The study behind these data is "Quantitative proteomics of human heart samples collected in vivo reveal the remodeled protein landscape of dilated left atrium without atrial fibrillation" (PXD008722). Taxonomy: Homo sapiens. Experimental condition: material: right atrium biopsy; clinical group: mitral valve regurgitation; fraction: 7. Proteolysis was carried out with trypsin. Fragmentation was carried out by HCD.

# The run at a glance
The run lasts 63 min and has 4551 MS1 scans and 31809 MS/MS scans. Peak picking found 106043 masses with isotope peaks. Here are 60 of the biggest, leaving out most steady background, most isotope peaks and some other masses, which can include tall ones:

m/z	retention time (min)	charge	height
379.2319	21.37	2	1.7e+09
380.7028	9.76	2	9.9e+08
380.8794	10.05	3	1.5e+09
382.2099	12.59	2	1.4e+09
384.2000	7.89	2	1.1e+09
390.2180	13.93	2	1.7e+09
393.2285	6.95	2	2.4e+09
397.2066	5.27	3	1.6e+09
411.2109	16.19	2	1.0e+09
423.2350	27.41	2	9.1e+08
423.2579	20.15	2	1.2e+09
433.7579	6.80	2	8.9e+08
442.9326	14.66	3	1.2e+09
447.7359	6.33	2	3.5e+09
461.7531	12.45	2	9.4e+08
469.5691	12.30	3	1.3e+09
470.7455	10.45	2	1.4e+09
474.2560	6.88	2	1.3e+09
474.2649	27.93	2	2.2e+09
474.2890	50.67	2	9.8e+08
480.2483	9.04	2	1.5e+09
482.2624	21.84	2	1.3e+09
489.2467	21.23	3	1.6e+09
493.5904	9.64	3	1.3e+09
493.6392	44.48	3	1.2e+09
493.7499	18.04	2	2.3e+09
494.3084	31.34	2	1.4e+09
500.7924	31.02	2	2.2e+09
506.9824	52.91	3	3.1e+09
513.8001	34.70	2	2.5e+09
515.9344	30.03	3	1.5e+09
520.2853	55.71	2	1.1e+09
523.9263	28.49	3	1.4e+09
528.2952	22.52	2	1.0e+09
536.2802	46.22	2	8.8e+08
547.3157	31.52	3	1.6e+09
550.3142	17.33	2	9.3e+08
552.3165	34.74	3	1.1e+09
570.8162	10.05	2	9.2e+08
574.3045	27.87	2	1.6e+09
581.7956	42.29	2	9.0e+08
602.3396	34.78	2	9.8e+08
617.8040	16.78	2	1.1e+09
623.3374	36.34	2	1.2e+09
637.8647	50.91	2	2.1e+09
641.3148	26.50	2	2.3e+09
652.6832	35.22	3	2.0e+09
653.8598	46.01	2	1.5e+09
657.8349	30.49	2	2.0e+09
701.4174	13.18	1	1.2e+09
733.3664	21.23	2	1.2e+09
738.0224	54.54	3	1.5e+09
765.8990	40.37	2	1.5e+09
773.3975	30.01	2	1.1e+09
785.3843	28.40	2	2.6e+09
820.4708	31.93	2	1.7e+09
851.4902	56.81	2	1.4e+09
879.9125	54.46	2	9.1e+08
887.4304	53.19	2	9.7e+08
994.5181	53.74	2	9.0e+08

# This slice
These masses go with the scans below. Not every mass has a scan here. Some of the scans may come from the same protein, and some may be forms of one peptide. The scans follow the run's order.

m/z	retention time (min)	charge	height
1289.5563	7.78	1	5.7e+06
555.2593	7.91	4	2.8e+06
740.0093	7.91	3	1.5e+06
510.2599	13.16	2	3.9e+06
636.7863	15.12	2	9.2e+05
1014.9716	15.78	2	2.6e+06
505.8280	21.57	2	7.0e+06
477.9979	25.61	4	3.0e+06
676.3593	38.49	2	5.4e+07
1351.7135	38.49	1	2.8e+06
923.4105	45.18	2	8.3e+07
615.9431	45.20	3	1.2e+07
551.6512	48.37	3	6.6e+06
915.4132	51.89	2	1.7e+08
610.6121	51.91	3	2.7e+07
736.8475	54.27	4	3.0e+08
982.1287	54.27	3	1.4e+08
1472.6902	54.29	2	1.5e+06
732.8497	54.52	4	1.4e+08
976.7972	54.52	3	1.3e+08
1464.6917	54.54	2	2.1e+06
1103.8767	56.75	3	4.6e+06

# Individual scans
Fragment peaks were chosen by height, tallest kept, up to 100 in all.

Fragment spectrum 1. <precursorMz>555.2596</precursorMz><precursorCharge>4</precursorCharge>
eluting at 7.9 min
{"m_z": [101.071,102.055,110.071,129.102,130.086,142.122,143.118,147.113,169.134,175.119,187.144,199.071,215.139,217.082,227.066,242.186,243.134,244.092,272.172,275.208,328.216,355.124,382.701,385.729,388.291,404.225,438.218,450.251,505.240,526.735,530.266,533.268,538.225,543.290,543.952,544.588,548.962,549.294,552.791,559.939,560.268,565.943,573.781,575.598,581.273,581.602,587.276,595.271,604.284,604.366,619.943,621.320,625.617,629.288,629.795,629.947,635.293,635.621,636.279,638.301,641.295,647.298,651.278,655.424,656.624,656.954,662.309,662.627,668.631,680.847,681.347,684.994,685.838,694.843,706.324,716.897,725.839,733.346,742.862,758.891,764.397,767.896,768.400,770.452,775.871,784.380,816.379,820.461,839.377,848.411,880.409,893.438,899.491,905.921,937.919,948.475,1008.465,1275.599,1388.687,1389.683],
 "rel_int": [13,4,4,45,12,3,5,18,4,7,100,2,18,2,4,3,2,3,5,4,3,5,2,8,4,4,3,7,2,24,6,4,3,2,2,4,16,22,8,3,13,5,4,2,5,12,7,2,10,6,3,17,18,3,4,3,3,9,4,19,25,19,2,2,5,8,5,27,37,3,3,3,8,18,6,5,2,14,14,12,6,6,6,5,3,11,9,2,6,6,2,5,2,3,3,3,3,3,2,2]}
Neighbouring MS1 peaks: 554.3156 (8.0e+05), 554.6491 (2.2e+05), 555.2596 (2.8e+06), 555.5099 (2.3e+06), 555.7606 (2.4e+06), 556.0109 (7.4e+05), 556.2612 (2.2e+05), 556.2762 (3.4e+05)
Marked peaks: 187.144 a2 | 668.631 y16+++ | 215.139 b2 | 625.617 y15+++ | 621.320 y10++ | 733.346 y6 | 742.862 y12++ | 101.071 immonium Q | 784.380 y13-CH4SO++ | 816.379 y13++ | 685.838 y11++ | 552.791 y9++ | 175.119 y1 | 706.324 y17+++ | 848.411 y14-CH4SO++ | 662.309 y5 | 533.268 y4 | 102.055 immonium E | 110.071 immonium H | 404.225 y3 | 544.588 y13+++ | 948.475 y8 | 905.921 y15-CH4SO++ | 937.919 y15++ | 880.409 y14++
Suggested sequence: TLEDQM[Oxidation]NEHRSKAEETQR
P(correct): 0.99

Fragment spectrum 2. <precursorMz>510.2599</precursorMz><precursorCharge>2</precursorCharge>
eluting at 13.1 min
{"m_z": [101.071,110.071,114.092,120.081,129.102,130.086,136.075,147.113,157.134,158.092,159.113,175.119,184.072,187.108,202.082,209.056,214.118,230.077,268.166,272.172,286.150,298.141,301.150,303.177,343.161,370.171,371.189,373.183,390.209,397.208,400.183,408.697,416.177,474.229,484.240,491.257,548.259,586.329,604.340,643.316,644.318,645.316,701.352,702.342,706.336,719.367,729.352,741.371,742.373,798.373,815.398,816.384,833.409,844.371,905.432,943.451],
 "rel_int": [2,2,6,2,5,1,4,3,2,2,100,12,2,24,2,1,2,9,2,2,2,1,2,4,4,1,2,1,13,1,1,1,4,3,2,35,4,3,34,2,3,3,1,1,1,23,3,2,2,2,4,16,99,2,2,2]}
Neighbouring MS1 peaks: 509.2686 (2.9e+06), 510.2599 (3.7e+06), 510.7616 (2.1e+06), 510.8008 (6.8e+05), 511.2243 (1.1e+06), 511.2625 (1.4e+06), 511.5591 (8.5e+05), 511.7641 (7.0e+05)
Marked peaks: 159.113 a2 | 833.409 y7 | 491.257 y4 | 604.340 y5 | 187.108 b2 | 719.367 y6 | 816.384 y7-NH3 | 390.209 y3 | 175.119 y1 | 230.077 internal-ND | 416.177 b4 | 343.161 internal-NDL | 303.177 y2 | 815.398 y7-H2O | 474.229 y4-NH3 | 586.329 y5-H2O | 202.082 internal-ND-CO | 301.150 b3 | 286.150 y2-NH3 | 101.071 immonium Q | 214.118 internal-VN | 158.092 y1-NH3 | 408.697 y7-NH3++ | 373.183 y3-NH3 | 702.342 y6-NH3 | 701.352 y6-H2O
Suggested sequence: SVNDLTSQR
P(correct): 0.99

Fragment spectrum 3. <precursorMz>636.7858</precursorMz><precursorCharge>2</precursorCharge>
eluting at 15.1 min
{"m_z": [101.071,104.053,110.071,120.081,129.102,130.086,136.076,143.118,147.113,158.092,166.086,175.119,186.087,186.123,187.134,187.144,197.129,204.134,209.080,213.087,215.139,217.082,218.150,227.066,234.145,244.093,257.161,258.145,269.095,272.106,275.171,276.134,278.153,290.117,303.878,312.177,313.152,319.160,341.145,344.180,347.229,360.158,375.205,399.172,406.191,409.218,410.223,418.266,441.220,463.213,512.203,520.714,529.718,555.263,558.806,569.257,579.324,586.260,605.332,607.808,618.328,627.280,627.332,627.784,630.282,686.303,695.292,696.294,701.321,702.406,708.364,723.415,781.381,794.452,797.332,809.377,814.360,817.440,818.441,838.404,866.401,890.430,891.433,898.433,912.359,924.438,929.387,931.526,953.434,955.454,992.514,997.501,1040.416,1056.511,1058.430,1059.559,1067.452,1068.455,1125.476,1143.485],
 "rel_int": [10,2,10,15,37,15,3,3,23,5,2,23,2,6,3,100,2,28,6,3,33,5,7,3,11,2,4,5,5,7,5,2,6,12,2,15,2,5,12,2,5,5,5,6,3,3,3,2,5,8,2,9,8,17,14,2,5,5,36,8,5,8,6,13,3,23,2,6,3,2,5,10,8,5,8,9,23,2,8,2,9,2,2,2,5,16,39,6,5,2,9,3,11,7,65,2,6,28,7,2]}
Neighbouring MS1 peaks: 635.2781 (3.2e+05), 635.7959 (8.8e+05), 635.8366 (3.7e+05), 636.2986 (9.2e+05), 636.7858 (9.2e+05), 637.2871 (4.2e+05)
Marked peaks: 187.144 a2 | 1058.430 y8 | 929.387 y7 | 215.139 b2 | 814.360 y6 | 175.119 y1 | 686.303 y5 | 555.263 y4 | 312.177 y2 | 627.784 precursor-H2O++ | 1040.416 y8-H2O | 101.071 immonium Q | 110.071 immonium H | 520.714 y8-H2O++ | 529.718 y8++ | 797.332 y6-NH3 | 399.172 y6-NH3++ | 912.359 y7-NH3 | 158.092 y1-NH3 | 586.260 y9++ | 441.220 y3 | 569.257 b5-H2O | 104.053 immonium M | 197.129 b2-H2O | 344.180 b3 | 244.093 internal-DQ
Suggested sequence: TLEDQMNEHR
P(correct): 0.99
Looks chimeric with: C[Carbamidomethyl]RSGFSLGSDGK [z=2] - 147.113 y1 | 204.134 y2 | 319.160 y3 | 406.191 y4 | 463.213 y5 | 695.292 b6 | 1067.452 b10

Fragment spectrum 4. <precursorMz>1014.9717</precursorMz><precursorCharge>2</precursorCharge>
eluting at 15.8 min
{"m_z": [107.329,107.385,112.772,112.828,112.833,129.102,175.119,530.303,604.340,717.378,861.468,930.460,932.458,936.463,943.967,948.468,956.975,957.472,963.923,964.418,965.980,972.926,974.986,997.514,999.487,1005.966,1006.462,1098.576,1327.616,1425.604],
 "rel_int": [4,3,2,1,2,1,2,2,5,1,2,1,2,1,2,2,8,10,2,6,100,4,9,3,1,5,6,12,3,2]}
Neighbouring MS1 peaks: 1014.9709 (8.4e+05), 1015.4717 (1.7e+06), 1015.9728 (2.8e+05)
Against scan 2, the neutral mass is about 1009.42 Da heavier. Recurring here: that scan's y1 and y5. Shifted by that mass: that scan's b4 to 1425.604 (b12 here).
Marked peaks: 965.980 precursor-H3PO4++ | 1006.462 precursor-NH3++ | 604.340 y5 | 1005.966 precursor-H2O++ | 1327.616 b12-H3PO4 | 175.119 y1 | 1425.604 b12 | 930.460 b8 | 999.487 b9-H3PO4
Suggested sequence: SKAEETQRS[Phospho]VNDLTSQR
P(correct): 0.80
Could also be: S[Phospho]KAEETQRSVNDLTSQR 0.05

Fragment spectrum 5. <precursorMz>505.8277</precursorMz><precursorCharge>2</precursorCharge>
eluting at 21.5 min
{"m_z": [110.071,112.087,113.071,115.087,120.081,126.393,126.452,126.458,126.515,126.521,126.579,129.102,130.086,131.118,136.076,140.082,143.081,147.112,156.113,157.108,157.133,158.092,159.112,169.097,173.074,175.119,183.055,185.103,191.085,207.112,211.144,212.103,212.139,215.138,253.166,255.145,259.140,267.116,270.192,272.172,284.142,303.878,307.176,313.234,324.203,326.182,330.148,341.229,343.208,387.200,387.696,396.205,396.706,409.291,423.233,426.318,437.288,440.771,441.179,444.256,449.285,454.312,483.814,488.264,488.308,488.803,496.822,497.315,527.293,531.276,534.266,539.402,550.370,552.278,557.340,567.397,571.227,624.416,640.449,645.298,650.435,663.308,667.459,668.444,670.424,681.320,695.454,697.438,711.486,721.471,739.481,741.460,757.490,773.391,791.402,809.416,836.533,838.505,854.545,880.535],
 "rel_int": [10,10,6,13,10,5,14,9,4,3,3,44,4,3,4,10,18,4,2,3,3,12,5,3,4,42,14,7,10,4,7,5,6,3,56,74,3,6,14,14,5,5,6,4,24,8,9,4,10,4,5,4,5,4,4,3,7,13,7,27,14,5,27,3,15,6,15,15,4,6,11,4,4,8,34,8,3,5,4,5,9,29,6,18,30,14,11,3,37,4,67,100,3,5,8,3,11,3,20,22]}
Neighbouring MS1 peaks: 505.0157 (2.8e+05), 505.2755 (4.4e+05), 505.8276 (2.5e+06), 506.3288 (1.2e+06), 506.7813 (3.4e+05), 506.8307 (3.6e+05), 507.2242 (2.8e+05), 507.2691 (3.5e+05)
Marked peaks: 741.460 y7 | 255.145 y2-NH3 | 739.481 b7 | 253.166 b2-NH3 | 175.119 y1 | 711.486 a7 | 557.340 y5 | 670.424 y6 | 444.256 y4 | 324.203 b3-NH3 | 880.535 y8-NH3 | 668.444 b6 | 497.315 precursor-NH3++ | 496.822 precursor-H2O++ | 270.192 b2 | 272.172 y2 | 449.285 y8++ | 440.771 y8-NH3++ | 158.092 y1-NH3 | 836.533 b8 | 112.087 immonium R-NH3 | 343.208 y3 | 650.435 b6-H2O | 567.397 b5 | 326.182 y3-NH3 | 437.288 b4-NH3 | 454.312 b4 | 550.370 b5-NH3 | 721.471 b7-H2O | 341.229 b3 | 313.234 a3 | 640.449 a6 | 539.402 a5 | 426.318 a4 | 169.097 internal-AP | 215.138 internal-LT | 157.108 y1-H2O
Suggested sequence: LRALLTAPR
P(correct): 0.99

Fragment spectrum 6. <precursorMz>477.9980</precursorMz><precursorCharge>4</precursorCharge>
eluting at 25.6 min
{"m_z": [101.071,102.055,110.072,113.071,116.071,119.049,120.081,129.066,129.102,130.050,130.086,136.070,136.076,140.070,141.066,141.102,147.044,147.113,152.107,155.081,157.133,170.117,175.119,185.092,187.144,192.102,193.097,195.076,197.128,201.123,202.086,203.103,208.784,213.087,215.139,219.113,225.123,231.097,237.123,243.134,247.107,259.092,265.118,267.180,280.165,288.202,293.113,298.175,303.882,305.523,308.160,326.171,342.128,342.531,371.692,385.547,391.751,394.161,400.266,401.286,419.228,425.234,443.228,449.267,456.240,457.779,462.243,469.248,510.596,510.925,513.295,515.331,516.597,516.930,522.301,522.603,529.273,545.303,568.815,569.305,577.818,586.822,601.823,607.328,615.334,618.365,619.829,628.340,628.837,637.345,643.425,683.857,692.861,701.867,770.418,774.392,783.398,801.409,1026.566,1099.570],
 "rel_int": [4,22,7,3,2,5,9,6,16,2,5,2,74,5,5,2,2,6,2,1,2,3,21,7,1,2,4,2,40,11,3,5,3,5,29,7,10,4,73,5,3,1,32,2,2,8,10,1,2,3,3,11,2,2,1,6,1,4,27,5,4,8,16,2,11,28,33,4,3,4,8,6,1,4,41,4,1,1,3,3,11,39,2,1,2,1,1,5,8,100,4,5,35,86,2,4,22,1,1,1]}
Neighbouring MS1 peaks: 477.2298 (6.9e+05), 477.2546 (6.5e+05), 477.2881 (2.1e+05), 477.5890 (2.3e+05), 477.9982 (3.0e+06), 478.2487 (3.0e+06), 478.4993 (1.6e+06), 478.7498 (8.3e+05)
Marked peaks: 637.345 y10++ | 701.867 y11++ | 136.076 immonium Y | 237.123 internal-TY-CO | 522.301 y8++ | 586.822 y9++ | 692.861 y11-H2O++ | 265.118 internal-TY | 215.139 a2 | 457.779 y7++ | 400.266 y6++ | 102.055 a1 | 783.398 y12++ | 175.119 y1 | 326.171 b3-H2O | 577.818 y9-H2O++ | 225.123 b2-H2O | 293.113 internal-YQ[Deamidated] | 628.837 y10-NH3++ | 288.202 y2 | 425.234 y10+++ | 513.295 y8-H2O++ | 515.331 y4 | 213.087 internal-Q[Deamidated]T-H2O | 243.134 b2 | 203.103 internal-Q[Deamidated]T-CO | 628.340 y10-H2O++ | 401.286 y3 | 643.425 y5 | 231.097 internal-Q[Deamidated]T | 522.603 y12+++ | 774.392 y12-H2O++ | 394.161 internal-TYQ[Deamidated] | 247.107 internal-TY-H2O | 305.523 y7+++ | 449.267 y7-NH3++ | 267.180 y6+++ | 529.273 internal-EDRK | 391.751 y6-NH3++ | 259.092 internal-EE | 1026.566 y8-NH3
Suggested sequence: ELTYQ[Deamidated]TEEDRKNILR
P(correct): 0.50
Could also be: ELTYQ[Deamidated]TEEDRKNLLR 0.50

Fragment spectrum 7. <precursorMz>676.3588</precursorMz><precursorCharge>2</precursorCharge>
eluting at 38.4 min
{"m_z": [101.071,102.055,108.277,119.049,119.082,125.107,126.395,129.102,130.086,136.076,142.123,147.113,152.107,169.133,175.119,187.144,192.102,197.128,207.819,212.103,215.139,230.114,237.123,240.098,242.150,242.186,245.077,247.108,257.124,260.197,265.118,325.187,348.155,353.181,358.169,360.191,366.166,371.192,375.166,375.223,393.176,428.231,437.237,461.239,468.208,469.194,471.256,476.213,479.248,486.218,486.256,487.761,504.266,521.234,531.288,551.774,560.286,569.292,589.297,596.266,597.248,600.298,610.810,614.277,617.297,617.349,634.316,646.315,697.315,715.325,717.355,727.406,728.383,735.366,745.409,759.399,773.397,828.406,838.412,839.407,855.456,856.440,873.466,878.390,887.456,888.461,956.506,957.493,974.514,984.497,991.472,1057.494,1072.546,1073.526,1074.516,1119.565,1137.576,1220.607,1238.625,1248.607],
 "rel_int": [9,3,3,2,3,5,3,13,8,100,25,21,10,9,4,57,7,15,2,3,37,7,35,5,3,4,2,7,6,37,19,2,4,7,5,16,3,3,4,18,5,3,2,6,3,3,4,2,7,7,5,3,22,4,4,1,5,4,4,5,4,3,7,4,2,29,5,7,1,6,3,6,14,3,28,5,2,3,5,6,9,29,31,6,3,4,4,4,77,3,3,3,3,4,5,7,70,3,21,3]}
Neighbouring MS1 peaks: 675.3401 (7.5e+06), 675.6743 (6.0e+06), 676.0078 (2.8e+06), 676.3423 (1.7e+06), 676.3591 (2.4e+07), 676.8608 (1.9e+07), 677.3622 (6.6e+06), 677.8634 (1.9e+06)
Marked peaks: 136.076 immonium Y | 974.514 y8 | 1137.576 y9 | 187.144 a2 | 215.139 b2 | 260.197 y2 | 237.123 internal-TY-CO | 873.466 y7 | 856.440 y7-NH3 | 617.349 y5 | 745.409 y6 | 504.266 y4 | 1238.625 y10 | 147.113 y1 | 265.118 internal-TY | 375.223 y3 | 360.191 b3-H2O | 197.128 b2-H2O | 728.383 y6-NH3 | 129.102 y1-H2O | 101.071 immonium Q | 855.456 y7-H2O | 130.086 y1-NH3 | 486.218 internal-QLED | 479.248 b4 | 230.114 internal-TQ | 247.108 internal-TY-H2O | 353.181 internal-QLE-H2O | 610.810 y10-H2O++ | 1119.565 y9-H2O | 461.239 b4-H2O | 257.124 internal-QQ | 358.169 internal-TQQ | 560.286 y9-H2O++ | 1074.516 b9-H2O | 486.256 y4-H2O | 393.176 internal-YTQ | 521.234 internal-YTQQ | 471.256 internal-TQQL | 375.166 internal-YTQ-H2O | 956.506 y8-H2O | 569.292 y9++ | 957.493 y8-NH3 | 242.186 y2-H2O | 348.155 internal-TYT-H2O | 589.297 b5-H2O | 487.761 y8++ | 212.103 internal-TQ-H2O | 717.355 b6-H2O | 735.366 b6 | 1220.607 y10-H2O | 102.055 immonium E | 428.231 y7-H2O++ | 366.166 internal-TYT | 242.150 internal-QL | 371.192 internal-QLE | 245.077 internal-ED | 437.237 y7++
Suggested sequence: LTYTQQLEDLK
P(correct): 0.99

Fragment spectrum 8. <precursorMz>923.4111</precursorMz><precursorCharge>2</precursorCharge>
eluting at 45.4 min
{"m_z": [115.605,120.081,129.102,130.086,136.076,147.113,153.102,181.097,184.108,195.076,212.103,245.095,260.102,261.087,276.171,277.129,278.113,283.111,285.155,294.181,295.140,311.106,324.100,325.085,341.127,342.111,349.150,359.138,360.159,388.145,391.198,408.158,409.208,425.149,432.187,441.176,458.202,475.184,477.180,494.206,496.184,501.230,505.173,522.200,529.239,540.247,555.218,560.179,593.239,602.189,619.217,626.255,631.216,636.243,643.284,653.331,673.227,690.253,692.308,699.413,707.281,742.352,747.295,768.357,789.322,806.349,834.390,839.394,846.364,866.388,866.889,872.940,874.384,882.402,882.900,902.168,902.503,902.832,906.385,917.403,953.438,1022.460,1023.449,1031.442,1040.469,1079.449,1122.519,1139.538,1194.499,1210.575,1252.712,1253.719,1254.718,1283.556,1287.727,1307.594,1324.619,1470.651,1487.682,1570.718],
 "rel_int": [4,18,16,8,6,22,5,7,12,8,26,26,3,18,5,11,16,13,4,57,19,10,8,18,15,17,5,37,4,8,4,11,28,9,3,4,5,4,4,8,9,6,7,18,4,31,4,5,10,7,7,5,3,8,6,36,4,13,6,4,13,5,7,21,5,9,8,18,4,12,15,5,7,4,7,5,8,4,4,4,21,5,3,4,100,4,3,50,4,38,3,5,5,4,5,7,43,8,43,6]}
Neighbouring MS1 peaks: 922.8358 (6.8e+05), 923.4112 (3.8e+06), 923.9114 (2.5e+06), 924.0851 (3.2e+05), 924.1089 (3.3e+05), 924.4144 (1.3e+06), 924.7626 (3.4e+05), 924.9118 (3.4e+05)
Marked peaks: 1040.469 y9 | 294.181 y2 | 1139.538 y10 | 1324.619 y12 | 1487.682 y13 | 1210.575 y11 | 359.138 b3 | 653.331 y5 | 540.247 y4 | 409.208 y3 | 245.095 internal-PM[Oxidation] | 212.103 b2 | 147.113 y1 | 953.438 y8 | 768.357 y6 | 295.140 b3-CH4SO | 120.081 immonium F | 839.394 y7 | 522.200 b4 | 342.111 b3-NH3 | 278.113 internal-YN | 129.102 y1-H2O | 866.889 y15++ isotope | 341.127 b3-H2O | 707.281 b6 | 690.253 b6-NH3 | 283.111 internal-M[Oxidation]Y-CO | 866.388 y15++ | 184.108 a2 | 408.158 internal-PM[Oxidation]Y | 311.106 internal-M[Oxidation]Y | 593.239 internal-PM[Oxidation]YNA | 806.349 b7 | 425.149 internal-M[Oxidation]YN | 496.184 internal-M[Oxidation]YNA | 834.390 y15-CH4SO++ | 130.086 y1-NH3 | 636.243 b5 | 494.206 a4 | 1470.651 y13-NH3 | 195.076 b2-NH3 | 388.145 internal-SNAD | 619.217 b5-NH3 | 1307.594 y12-NH3 | 505.173 b4-NH3 | 692.308 internal-PM[Oxidation]YNAV | 1570.718 y14-CH4SO | 136.076 immonium Y | 643.284 b6-CH4SO | 1022.460 y9-H2O | 276.171 y2-H2O | 458.202 b4-CH4SO | 789.322 b7-NH3 | 742.352 b7-CH4SO | 349.150 internal-YNA | 360.159 internal-DLM | 391.198 y3-H2O | 285.155 internal-NAV | 475.184 internal-DLMD | 1122.519 y10-NH3 | 1023.449 y9-NH3
Suggested sequence: NPM[Oxidation]YNAVSNADLMDFK
P(correct): 0.99

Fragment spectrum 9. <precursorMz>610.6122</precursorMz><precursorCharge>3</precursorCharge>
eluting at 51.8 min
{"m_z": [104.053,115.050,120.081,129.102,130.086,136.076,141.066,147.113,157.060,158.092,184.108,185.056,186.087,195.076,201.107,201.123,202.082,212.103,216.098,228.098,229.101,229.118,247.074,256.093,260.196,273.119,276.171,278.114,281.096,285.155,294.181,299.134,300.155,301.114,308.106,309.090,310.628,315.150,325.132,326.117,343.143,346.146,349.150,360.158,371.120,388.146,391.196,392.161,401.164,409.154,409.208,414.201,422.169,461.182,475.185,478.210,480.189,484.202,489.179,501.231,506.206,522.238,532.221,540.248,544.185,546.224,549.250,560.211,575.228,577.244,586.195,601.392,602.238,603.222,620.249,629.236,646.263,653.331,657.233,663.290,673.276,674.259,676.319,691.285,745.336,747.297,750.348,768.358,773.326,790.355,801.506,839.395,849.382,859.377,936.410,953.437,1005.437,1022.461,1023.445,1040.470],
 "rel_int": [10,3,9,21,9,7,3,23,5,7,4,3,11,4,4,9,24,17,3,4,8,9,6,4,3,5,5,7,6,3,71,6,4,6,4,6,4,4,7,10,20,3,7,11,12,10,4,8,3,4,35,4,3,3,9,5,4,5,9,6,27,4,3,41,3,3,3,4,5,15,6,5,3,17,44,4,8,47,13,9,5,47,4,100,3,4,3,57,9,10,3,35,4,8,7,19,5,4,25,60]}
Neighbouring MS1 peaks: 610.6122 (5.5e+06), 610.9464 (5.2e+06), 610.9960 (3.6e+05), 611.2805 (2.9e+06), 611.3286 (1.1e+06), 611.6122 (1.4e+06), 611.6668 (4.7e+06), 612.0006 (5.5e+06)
Compared with scan 8, this peptide measures about 15.99 Da lighter. Shared peaks include that scan's y2, y3, y4, y5, y6, y7, y8 and y9. Moved by the same mass: scan 8's b3 to 343.143, b4 to 506.206, b5 to 620.249, b6 to 691.285, b7 to 790.355.
Marked peaks: 691.285 b6 | 294.181 y2 | 1040.470 y9 | 768.358 y6 | 674.259 b6-NH3 | 653.331 y5 | 620.249 b5 | 540.248 y4 | 409.208 y3 | 839.395 y7 | 506.206 b4 | 1023.445 y9-NH3 | 202.082 internal-SN | 147.113 y1 | 129.102 y1-H2O | 343.143 b3 | 953.437 y8 | 212.103 b2 | 603.222 b5-NH3 | 577.244 internal-PMYNA | 360.158 internal-DLM | 186.087 internal-NA | 790.355 b7 | 104.053 immonium M | 388.146 internal-SNAD | 326.117 b3-NH3 | 120.081 immonium F | 201.123 internal-DL-CO | 663.290 a6 | 489.179 b4-NH3 | 229.118 internal-DL | 773.326 b7-NH3 | 130.086 y1-NH3 | 475.185 internal-DLMD | 392.161 internal-PMY | 229.101 internal-PM | 859.377 b8-H2O | 325.132 b3-H2O | 136.076 immonium Y | 349.150 internal-YNA | 278.114 internal-YN | 158.092 internal-NA-CO | 936.410 y8-NH3 | 247.074 internal-MD | 301.114 internal-NAD | 276.171 y2-H2O | 273.119 internal-SNA | 673.276 b6-H2O | 478.210 a4 | 1022.461 y9-H2O | 195.076 b2-NH3 | 480.189 internal-MYNA | 201.107 internal-PM-CO | 184.108 a2 | 315.150 a3 | 409.154 internal-MYN | 391.196 y3-H2O | 414.201 internal-NADL | 522.238 y4-H2O | 849.382 y15-H2O++ | 300.155 internal-ADL | 602.238 b5-H2O | 285.155 internal-NAV | 750.348 y6-H2O
Suggested sequence: NPMYNAVSNADLMDFK
P(correct): 0.99

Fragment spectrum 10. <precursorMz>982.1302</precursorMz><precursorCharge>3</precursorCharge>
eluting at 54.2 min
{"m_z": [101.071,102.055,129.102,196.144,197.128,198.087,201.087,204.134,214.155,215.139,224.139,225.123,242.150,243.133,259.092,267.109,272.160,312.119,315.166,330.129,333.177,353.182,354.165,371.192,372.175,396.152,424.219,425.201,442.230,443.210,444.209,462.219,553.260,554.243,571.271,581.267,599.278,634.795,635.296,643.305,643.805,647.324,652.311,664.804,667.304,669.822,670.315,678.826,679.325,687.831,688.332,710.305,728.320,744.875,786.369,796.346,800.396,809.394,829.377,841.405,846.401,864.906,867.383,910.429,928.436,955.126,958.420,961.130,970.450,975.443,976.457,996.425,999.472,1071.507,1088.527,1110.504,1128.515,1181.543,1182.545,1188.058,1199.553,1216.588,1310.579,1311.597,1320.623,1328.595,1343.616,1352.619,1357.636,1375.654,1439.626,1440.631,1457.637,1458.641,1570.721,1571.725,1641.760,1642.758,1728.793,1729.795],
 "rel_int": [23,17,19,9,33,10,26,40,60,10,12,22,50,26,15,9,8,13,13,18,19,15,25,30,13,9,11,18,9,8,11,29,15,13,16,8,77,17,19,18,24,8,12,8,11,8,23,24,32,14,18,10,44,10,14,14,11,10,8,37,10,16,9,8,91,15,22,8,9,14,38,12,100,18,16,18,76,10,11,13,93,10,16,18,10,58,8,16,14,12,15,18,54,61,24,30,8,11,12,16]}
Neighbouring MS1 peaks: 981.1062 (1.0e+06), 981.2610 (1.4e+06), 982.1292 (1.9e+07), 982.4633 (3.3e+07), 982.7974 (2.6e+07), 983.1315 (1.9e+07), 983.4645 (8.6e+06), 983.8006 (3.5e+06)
Marked peaks: 999.472 y9 | 1199.553 y11 | 928.436 y8 | 599.278 y5 | 1128.515 y10 | 1458.641 y13 isotope | 214.155 a2 | 1328.595 y12 | 1457.637 y13 | 242.150 b2 | 728.320 y6 | 204.134 y2 | 976.457 precursor-NH3+++ | 841.405 y7 | 679.325 b12-H2O++ isotope | 371.192 b3 | 1571.725 y14 isotope | 462.219 y4 | 243.133 internal-LE | 201.087 internal-EA | 354.165 b3-NH3 | 1570.721 y14 | 678.826 b12-H2O++ | 643.805 b11-NH3++ | 101.071 a1 | 225.123 b2-NH3 | 958.420 b8-NH3 | 129.102 y1-H2O | 333.177 y3 | 643.305 b11-H2O++ | 425.201 b4-NH3 | 1071.507 b9-NH3 | 688.332 b12++ isotope | 1440.631 y13-H2O isotope | 330.129 internal-EAE | 1110.504 y10-H2O | 102.055 immonium E | 571.271 b5 | 1088.527 b9 | 864.906 y16++ | 1729.795 y16 isotope | 1310.579 y12-H2O | 1439.626 y13-H2O | 553.260 b5-H2O | 259.092 internal-EE | 353.182 b3-H2O | 1357.636 b12-NH3 | 975.443 b8 | 687.831 b12++ | 372.175 internal-LEE | 315.166 y3-H2O | 554.243 b5-NH3 | 312.119 internal-EAE-H2O | 652.311 b11++ | 224.139 b2-H2O | 1728.793 y16 | 444.209 y4-H2O | 1642.758 y15 isotope | 424.219 b4-H2O | 1182.545 y11-H2O isotope | 1181.543 y11-H2O | 1216.588 b10 | 710.305 y6-H2O | 215.139 internal-LE-CO | 846.401 b7 | 267.109 internal-EH | 442.230 b4 | 396.152 internal-EHE | 664.804 y12++ | 829.377 b7-NH3 | 910.429 y8-H2O | 272.160 internal-SAL | 443.210 internal-LEAE | 581.267 y5-H2O | 1641.760 y15
Suggested sequence: QLEAEKM[Oxidation]ELQSALEEAEASLEHEEGK
P(correct): 0.99

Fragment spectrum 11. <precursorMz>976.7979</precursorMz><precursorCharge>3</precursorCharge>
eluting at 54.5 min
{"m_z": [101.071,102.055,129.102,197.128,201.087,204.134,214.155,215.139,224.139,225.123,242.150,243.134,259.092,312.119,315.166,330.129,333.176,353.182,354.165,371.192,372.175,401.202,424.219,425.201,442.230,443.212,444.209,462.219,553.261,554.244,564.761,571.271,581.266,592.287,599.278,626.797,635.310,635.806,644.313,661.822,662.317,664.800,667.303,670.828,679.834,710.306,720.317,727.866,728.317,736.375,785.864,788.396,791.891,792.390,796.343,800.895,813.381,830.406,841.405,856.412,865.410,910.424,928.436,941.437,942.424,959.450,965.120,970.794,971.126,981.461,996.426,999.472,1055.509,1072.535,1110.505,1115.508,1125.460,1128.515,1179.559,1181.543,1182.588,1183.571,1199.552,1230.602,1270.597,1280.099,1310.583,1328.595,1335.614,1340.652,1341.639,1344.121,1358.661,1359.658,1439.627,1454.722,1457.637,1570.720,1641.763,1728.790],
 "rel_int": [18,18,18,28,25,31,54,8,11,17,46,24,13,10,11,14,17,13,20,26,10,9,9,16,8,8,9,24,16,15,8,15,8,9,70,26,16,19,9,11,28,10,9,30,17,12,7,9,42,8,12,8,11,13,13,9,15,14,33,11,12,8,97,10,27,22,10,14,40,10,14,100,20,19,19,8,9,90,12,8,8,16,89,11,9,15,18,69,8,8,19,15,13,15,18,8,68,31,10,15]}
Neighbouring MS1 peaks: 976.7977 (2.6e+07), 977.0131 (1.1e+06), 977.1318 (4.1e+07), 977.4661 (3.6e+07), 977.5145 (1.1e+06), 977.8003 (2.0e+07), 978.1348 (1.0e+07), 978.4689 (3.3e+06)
Compared with scan 10, the neutral mass is about 16.00 Da lighter. Shared peaks include scan 10's y10, y11, y12, y12++, y13, y14, y15 and y16. Shifted by that mass, divided by the ion's charge: scan 10's b7 to 830.406, b8 to 959.450, b9 to 1072.535, b11++ to 644.313, b12++ to 679.834.
Marked peaks: 999.472 y9 | 928.436 y8 | 1128.515 y10 | 1199.552 y11 | 599.278 y5 | 1328.595 y12 | 1457.637 y13 | 214.155 a2 | 242.150 b2 | 728.317 y6 | 971.126 precursor-NH3+++ | 841.405 y7 | 204.134 y2 | 1570.720 y14 | 670.828 b12-H2O++ | 942.424 b8-NH3 | 371.192 b3 | 201.087 internal-EA | 462.219 y4 | 243.134 internal-LE | 959.450 b8 | 1055.509 b9-NH3 | 354.165 b3-NH3 | 635.806 b11-NH3++ | 1341.639 b12-NH3 | 1072.535 b9 | 1110.505 y10-H2O | 129.102 y1-H2O | 102.055 immonium E | 101.071 a1 | 1310.583 y12-H2O | 1439.627 y13-H2O | 679.834 b12++ | 225.123 b2-NH3 | 333.176 y3 | 635.310 b11-H2O++ | 425.201 b4-NH3 | 553.261 b5-H2O | 1183.571 b10-NH3 | 1728.790 y16 | 571.271 b5 | 1344.121 y24++ | 1359.658 b12 isotope | 554.244 b5-NH3 | 813.381 b7-NH3 | 970.794 precursor-H2O+++ | 830.406 b7 | 330.129 internal-EAE | 259.092 internal-EE | 353.182 b3-H2O | 1358.661 b12 | 792.390 b14-NH3++ | 865.410 b15++ | 1179.559 y21++ | 785.864 y14++ | 710.306 y6-H2O | 315.166 y3-H2O | 224.139 b2-H2O | 856.412 b15-H2O++ | 791.891 b14-H2O++ | 372.175 internal-LEE | 312.119 internal-EAE-H2O | 981.461 y9-H2O | 941.437 b8-H2O | 664.800 y12++ | 1641.763 y15 | 1270.597 b11-NH3 | 444.209 y4-H2O | 644.313 b11++ | 592.287 b10-NH3++ | 424.219 b4-H2O | 401.202 internal-SALE | 727.866 b13-NH3++ | 800.895 b14++ | 215.139 internal-LE-CO | 910.424 y8-H2O | 443.212 internal-LEAE | 1181.543 y11-H2O | 1182.588 b10-H2O | 1115.508 y20++ | 1340.652 b12-H2O | 1454.722 b13-NH3 | 581.266 y5-H2O | 564.761 y10++ | 1335.614 y24-NH3++ | 442.230 b4 | 736.375 b13++ | 720.317 y13-H2O++
Suggested sequence: QLEAEKMELQSALEEAEASLEHEEGK
P(correct): 0.99

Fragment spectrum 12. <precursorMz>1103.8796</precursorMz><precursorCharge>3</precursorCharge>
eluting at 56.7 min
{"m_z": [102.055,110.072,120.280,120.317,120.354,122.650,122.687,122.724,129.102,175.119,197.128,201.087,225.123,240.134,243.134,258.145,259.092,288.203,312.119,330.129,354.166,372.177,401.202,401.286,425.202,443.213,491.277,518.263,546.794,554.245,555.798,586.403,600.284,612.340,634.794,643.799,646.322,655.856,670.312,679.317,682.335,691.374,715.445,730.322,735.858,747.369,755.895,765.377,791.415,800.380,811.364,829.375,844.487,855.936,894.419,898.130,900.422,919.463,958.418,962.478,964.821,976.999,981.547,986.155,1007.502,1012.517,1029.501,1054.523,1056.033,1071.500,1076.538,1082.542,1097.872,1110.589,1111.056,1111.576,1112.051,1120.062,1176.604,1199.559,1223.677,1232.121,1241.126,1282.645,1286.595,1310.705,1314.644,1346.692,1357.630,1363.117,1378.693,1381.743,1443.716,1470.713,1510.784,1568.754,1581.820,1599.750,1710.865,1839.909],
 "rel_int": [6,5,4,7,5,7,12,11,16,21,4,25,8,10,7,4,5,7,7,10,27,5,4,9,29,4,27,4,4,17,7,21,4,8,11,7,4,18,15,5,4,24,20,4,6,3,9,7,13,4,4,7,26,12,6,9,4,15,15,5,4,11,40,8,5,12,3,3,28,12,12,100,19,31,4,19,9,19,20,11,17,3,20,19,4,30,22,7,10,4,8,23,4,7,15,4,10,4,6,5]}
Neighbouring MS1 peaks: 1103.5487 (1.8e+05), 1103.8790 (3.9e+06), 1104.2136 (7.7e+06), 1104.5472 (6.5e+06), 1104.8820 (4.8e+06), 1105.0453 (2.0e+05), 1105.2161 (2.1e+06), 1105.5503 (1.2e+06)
Marked peaks: 1082.542 precursor-CH4SO+++ | 981.547 y8 | 1110.589 y9 | 1310.705 y11 | 425.202 b4 | 1056.033 y19++ | 354.166 b3 | 491.277 y8++ | 844.487 y7 | 201.087 internal-EA | 691.374 y12++ | 1381.743 y12 | 1314.644 y23++ | 586.403 y5 | 175.119 y1 | 1241.126 y22++ | 1176.604 y21++ | 715.445 y6 | 1282.645 y23-CH4SO++ | 1120.062 y20++ | 1097.872 precursor-H2O+++ | 655.856 y11++ | 554.245 b5 | 1223.677 y10 | 958.418 b8 | 670.312 b12-H2O++ | 1510.784 y13 | 791.415 y14++ | 1071.500 b9 | 1012.517 y18++ | 855.936 y15++ | 634.794 b11-H2O++ | 976.999 y17++ | 1199.559 b10 | 1581.820 y14 | 330.129 internal-EAE | 240.134 internal-EK-H2O | 1357.630 b12 | 401.286 y3 | 755.895 y13++ | 225.123 b2 | 986.155 y26+++ | 612.340 y10++ | 1378.693 y24++ | 555.798 y9++ | 288.203 y2 | 829.375 b7 | 312.119 internal-EAE-H2O | 643.799 b11++ | 243.134 internal-LE | 1346.692 y24-CH4SO++ | 765.377 b7-CH4SO | 1470.713 b13 | 1710.865 y15 | 735.858 b13++ | 894.419 b8-CH4SO | 102.055 immonium E | 1839.909 y16 | 372.177 internal-LEE | 259.092 internal-EE | 110.072 immonium H | 1007.502 b9-CH4SO | 679.317 b12++ | 518.263 internal-KM[Oxidation]EL | 1599.750 b14 | 1111.056 y20-H2O++ | 900.422 b16++ | 1286.595 b11 | 197.128 a2 | 401.202 internal-SALE | 258.145 internal-EK | 800.380 b14++ | 600.284 b10++ | 546.794 y9-H2O++ | 811.364 b7-H2O | 443.213 internal-LEAE | 682.335 b6 | 1232.121 y22-H2O++
Suggested sequence: [Gln->pyro-Glu]-QLEAEKM[Oxidation]ELQSALEEAEASLEHEEGKILR
P(correct): 0.99

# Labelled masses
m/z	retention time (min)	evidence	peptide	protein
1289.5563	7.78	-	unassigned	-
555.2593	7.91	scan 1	TLEDQM[Oxidation]NEHRSKAEETQR	MYH7
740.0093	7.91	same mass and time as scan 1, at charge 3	TLEDQM[Oxidation]NEHRSKAEETQR	MYH7
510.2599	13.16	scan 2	SVNDLTSQR	MYH7
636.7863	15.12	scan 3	TLEDQMNEHR	MYH7
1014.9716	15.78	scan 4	SKAEETQRS[Phospho]VNDLTSQR (site uncertain)	MYH7
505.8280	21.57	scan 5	LRALLTAPR	NPPA
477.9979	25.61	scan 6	ELTYQ[Deamidated]TEEDRKNILR (I or L uncertain)	MYH7 (or a close relative)
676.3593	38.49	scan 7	LTYTQQLEDLK	MYH7
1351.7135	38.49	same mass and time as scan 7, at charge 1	LTYTQQLEDLK	MYH7
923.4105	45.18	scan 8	NPM[Oxidation]YNAVSNADLMDFK	NPPA
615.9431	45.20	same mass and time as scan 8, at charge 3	NPM[Oxidation]YNAVSNADLMDFK	NPPA
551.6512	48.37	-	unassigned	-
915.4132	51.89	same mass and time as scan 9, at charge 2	NPMYNAVSNADLMDFK	NPPA
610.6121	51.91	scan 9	NPMYNAVSNADLMDFK	NPPA
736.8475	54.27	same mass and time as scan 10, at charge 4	QLEAEKM[Oxidation]ELQSALEEAEASLEHEEGK	MYH7
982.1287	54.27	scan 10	QLEAEKM[Oxidation]ELQSALEEAEASLEHEEGK	MYH7
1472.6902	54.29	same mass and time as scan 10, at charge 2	QLEAEKM[Oxidation]ELQSALEEAEASLEHEEGK	MYH7
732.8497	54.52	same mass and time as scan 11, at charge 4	QLEAEKMELQSALEEAEASLEHEEGK	MYH7
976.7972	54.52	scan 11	QLEAEKMELQSALEEAEASLEHEEGK	MYH7
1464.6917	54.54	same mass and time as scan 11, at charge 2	QLEAEKMELQSALEEAEASLEHEEGK	MYH7
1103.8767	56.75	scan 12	[Gln->pyro-Glu]-QLEAEKM[Oxidation]ELQSALEEAEASLEHEEGKILR	MYH7

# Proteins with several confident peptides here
- Scans 1, 2, 3, 4, 6, 7, 10, 11 and 12: 8 peptides of Myosin-7 (MYH7, P12883). These scans cover residues 1251-1277, 1306-1316, 1532-1560 and 1849-1863 of its 1935 residues. 1 of the peptides could also come from a close relative.
- Scans 5, 8 and 9: 2 peptides of Natriuretic peptides A (NPPA, P01160). These scans cover residues 26-41 and 115-123 of its 151 residues.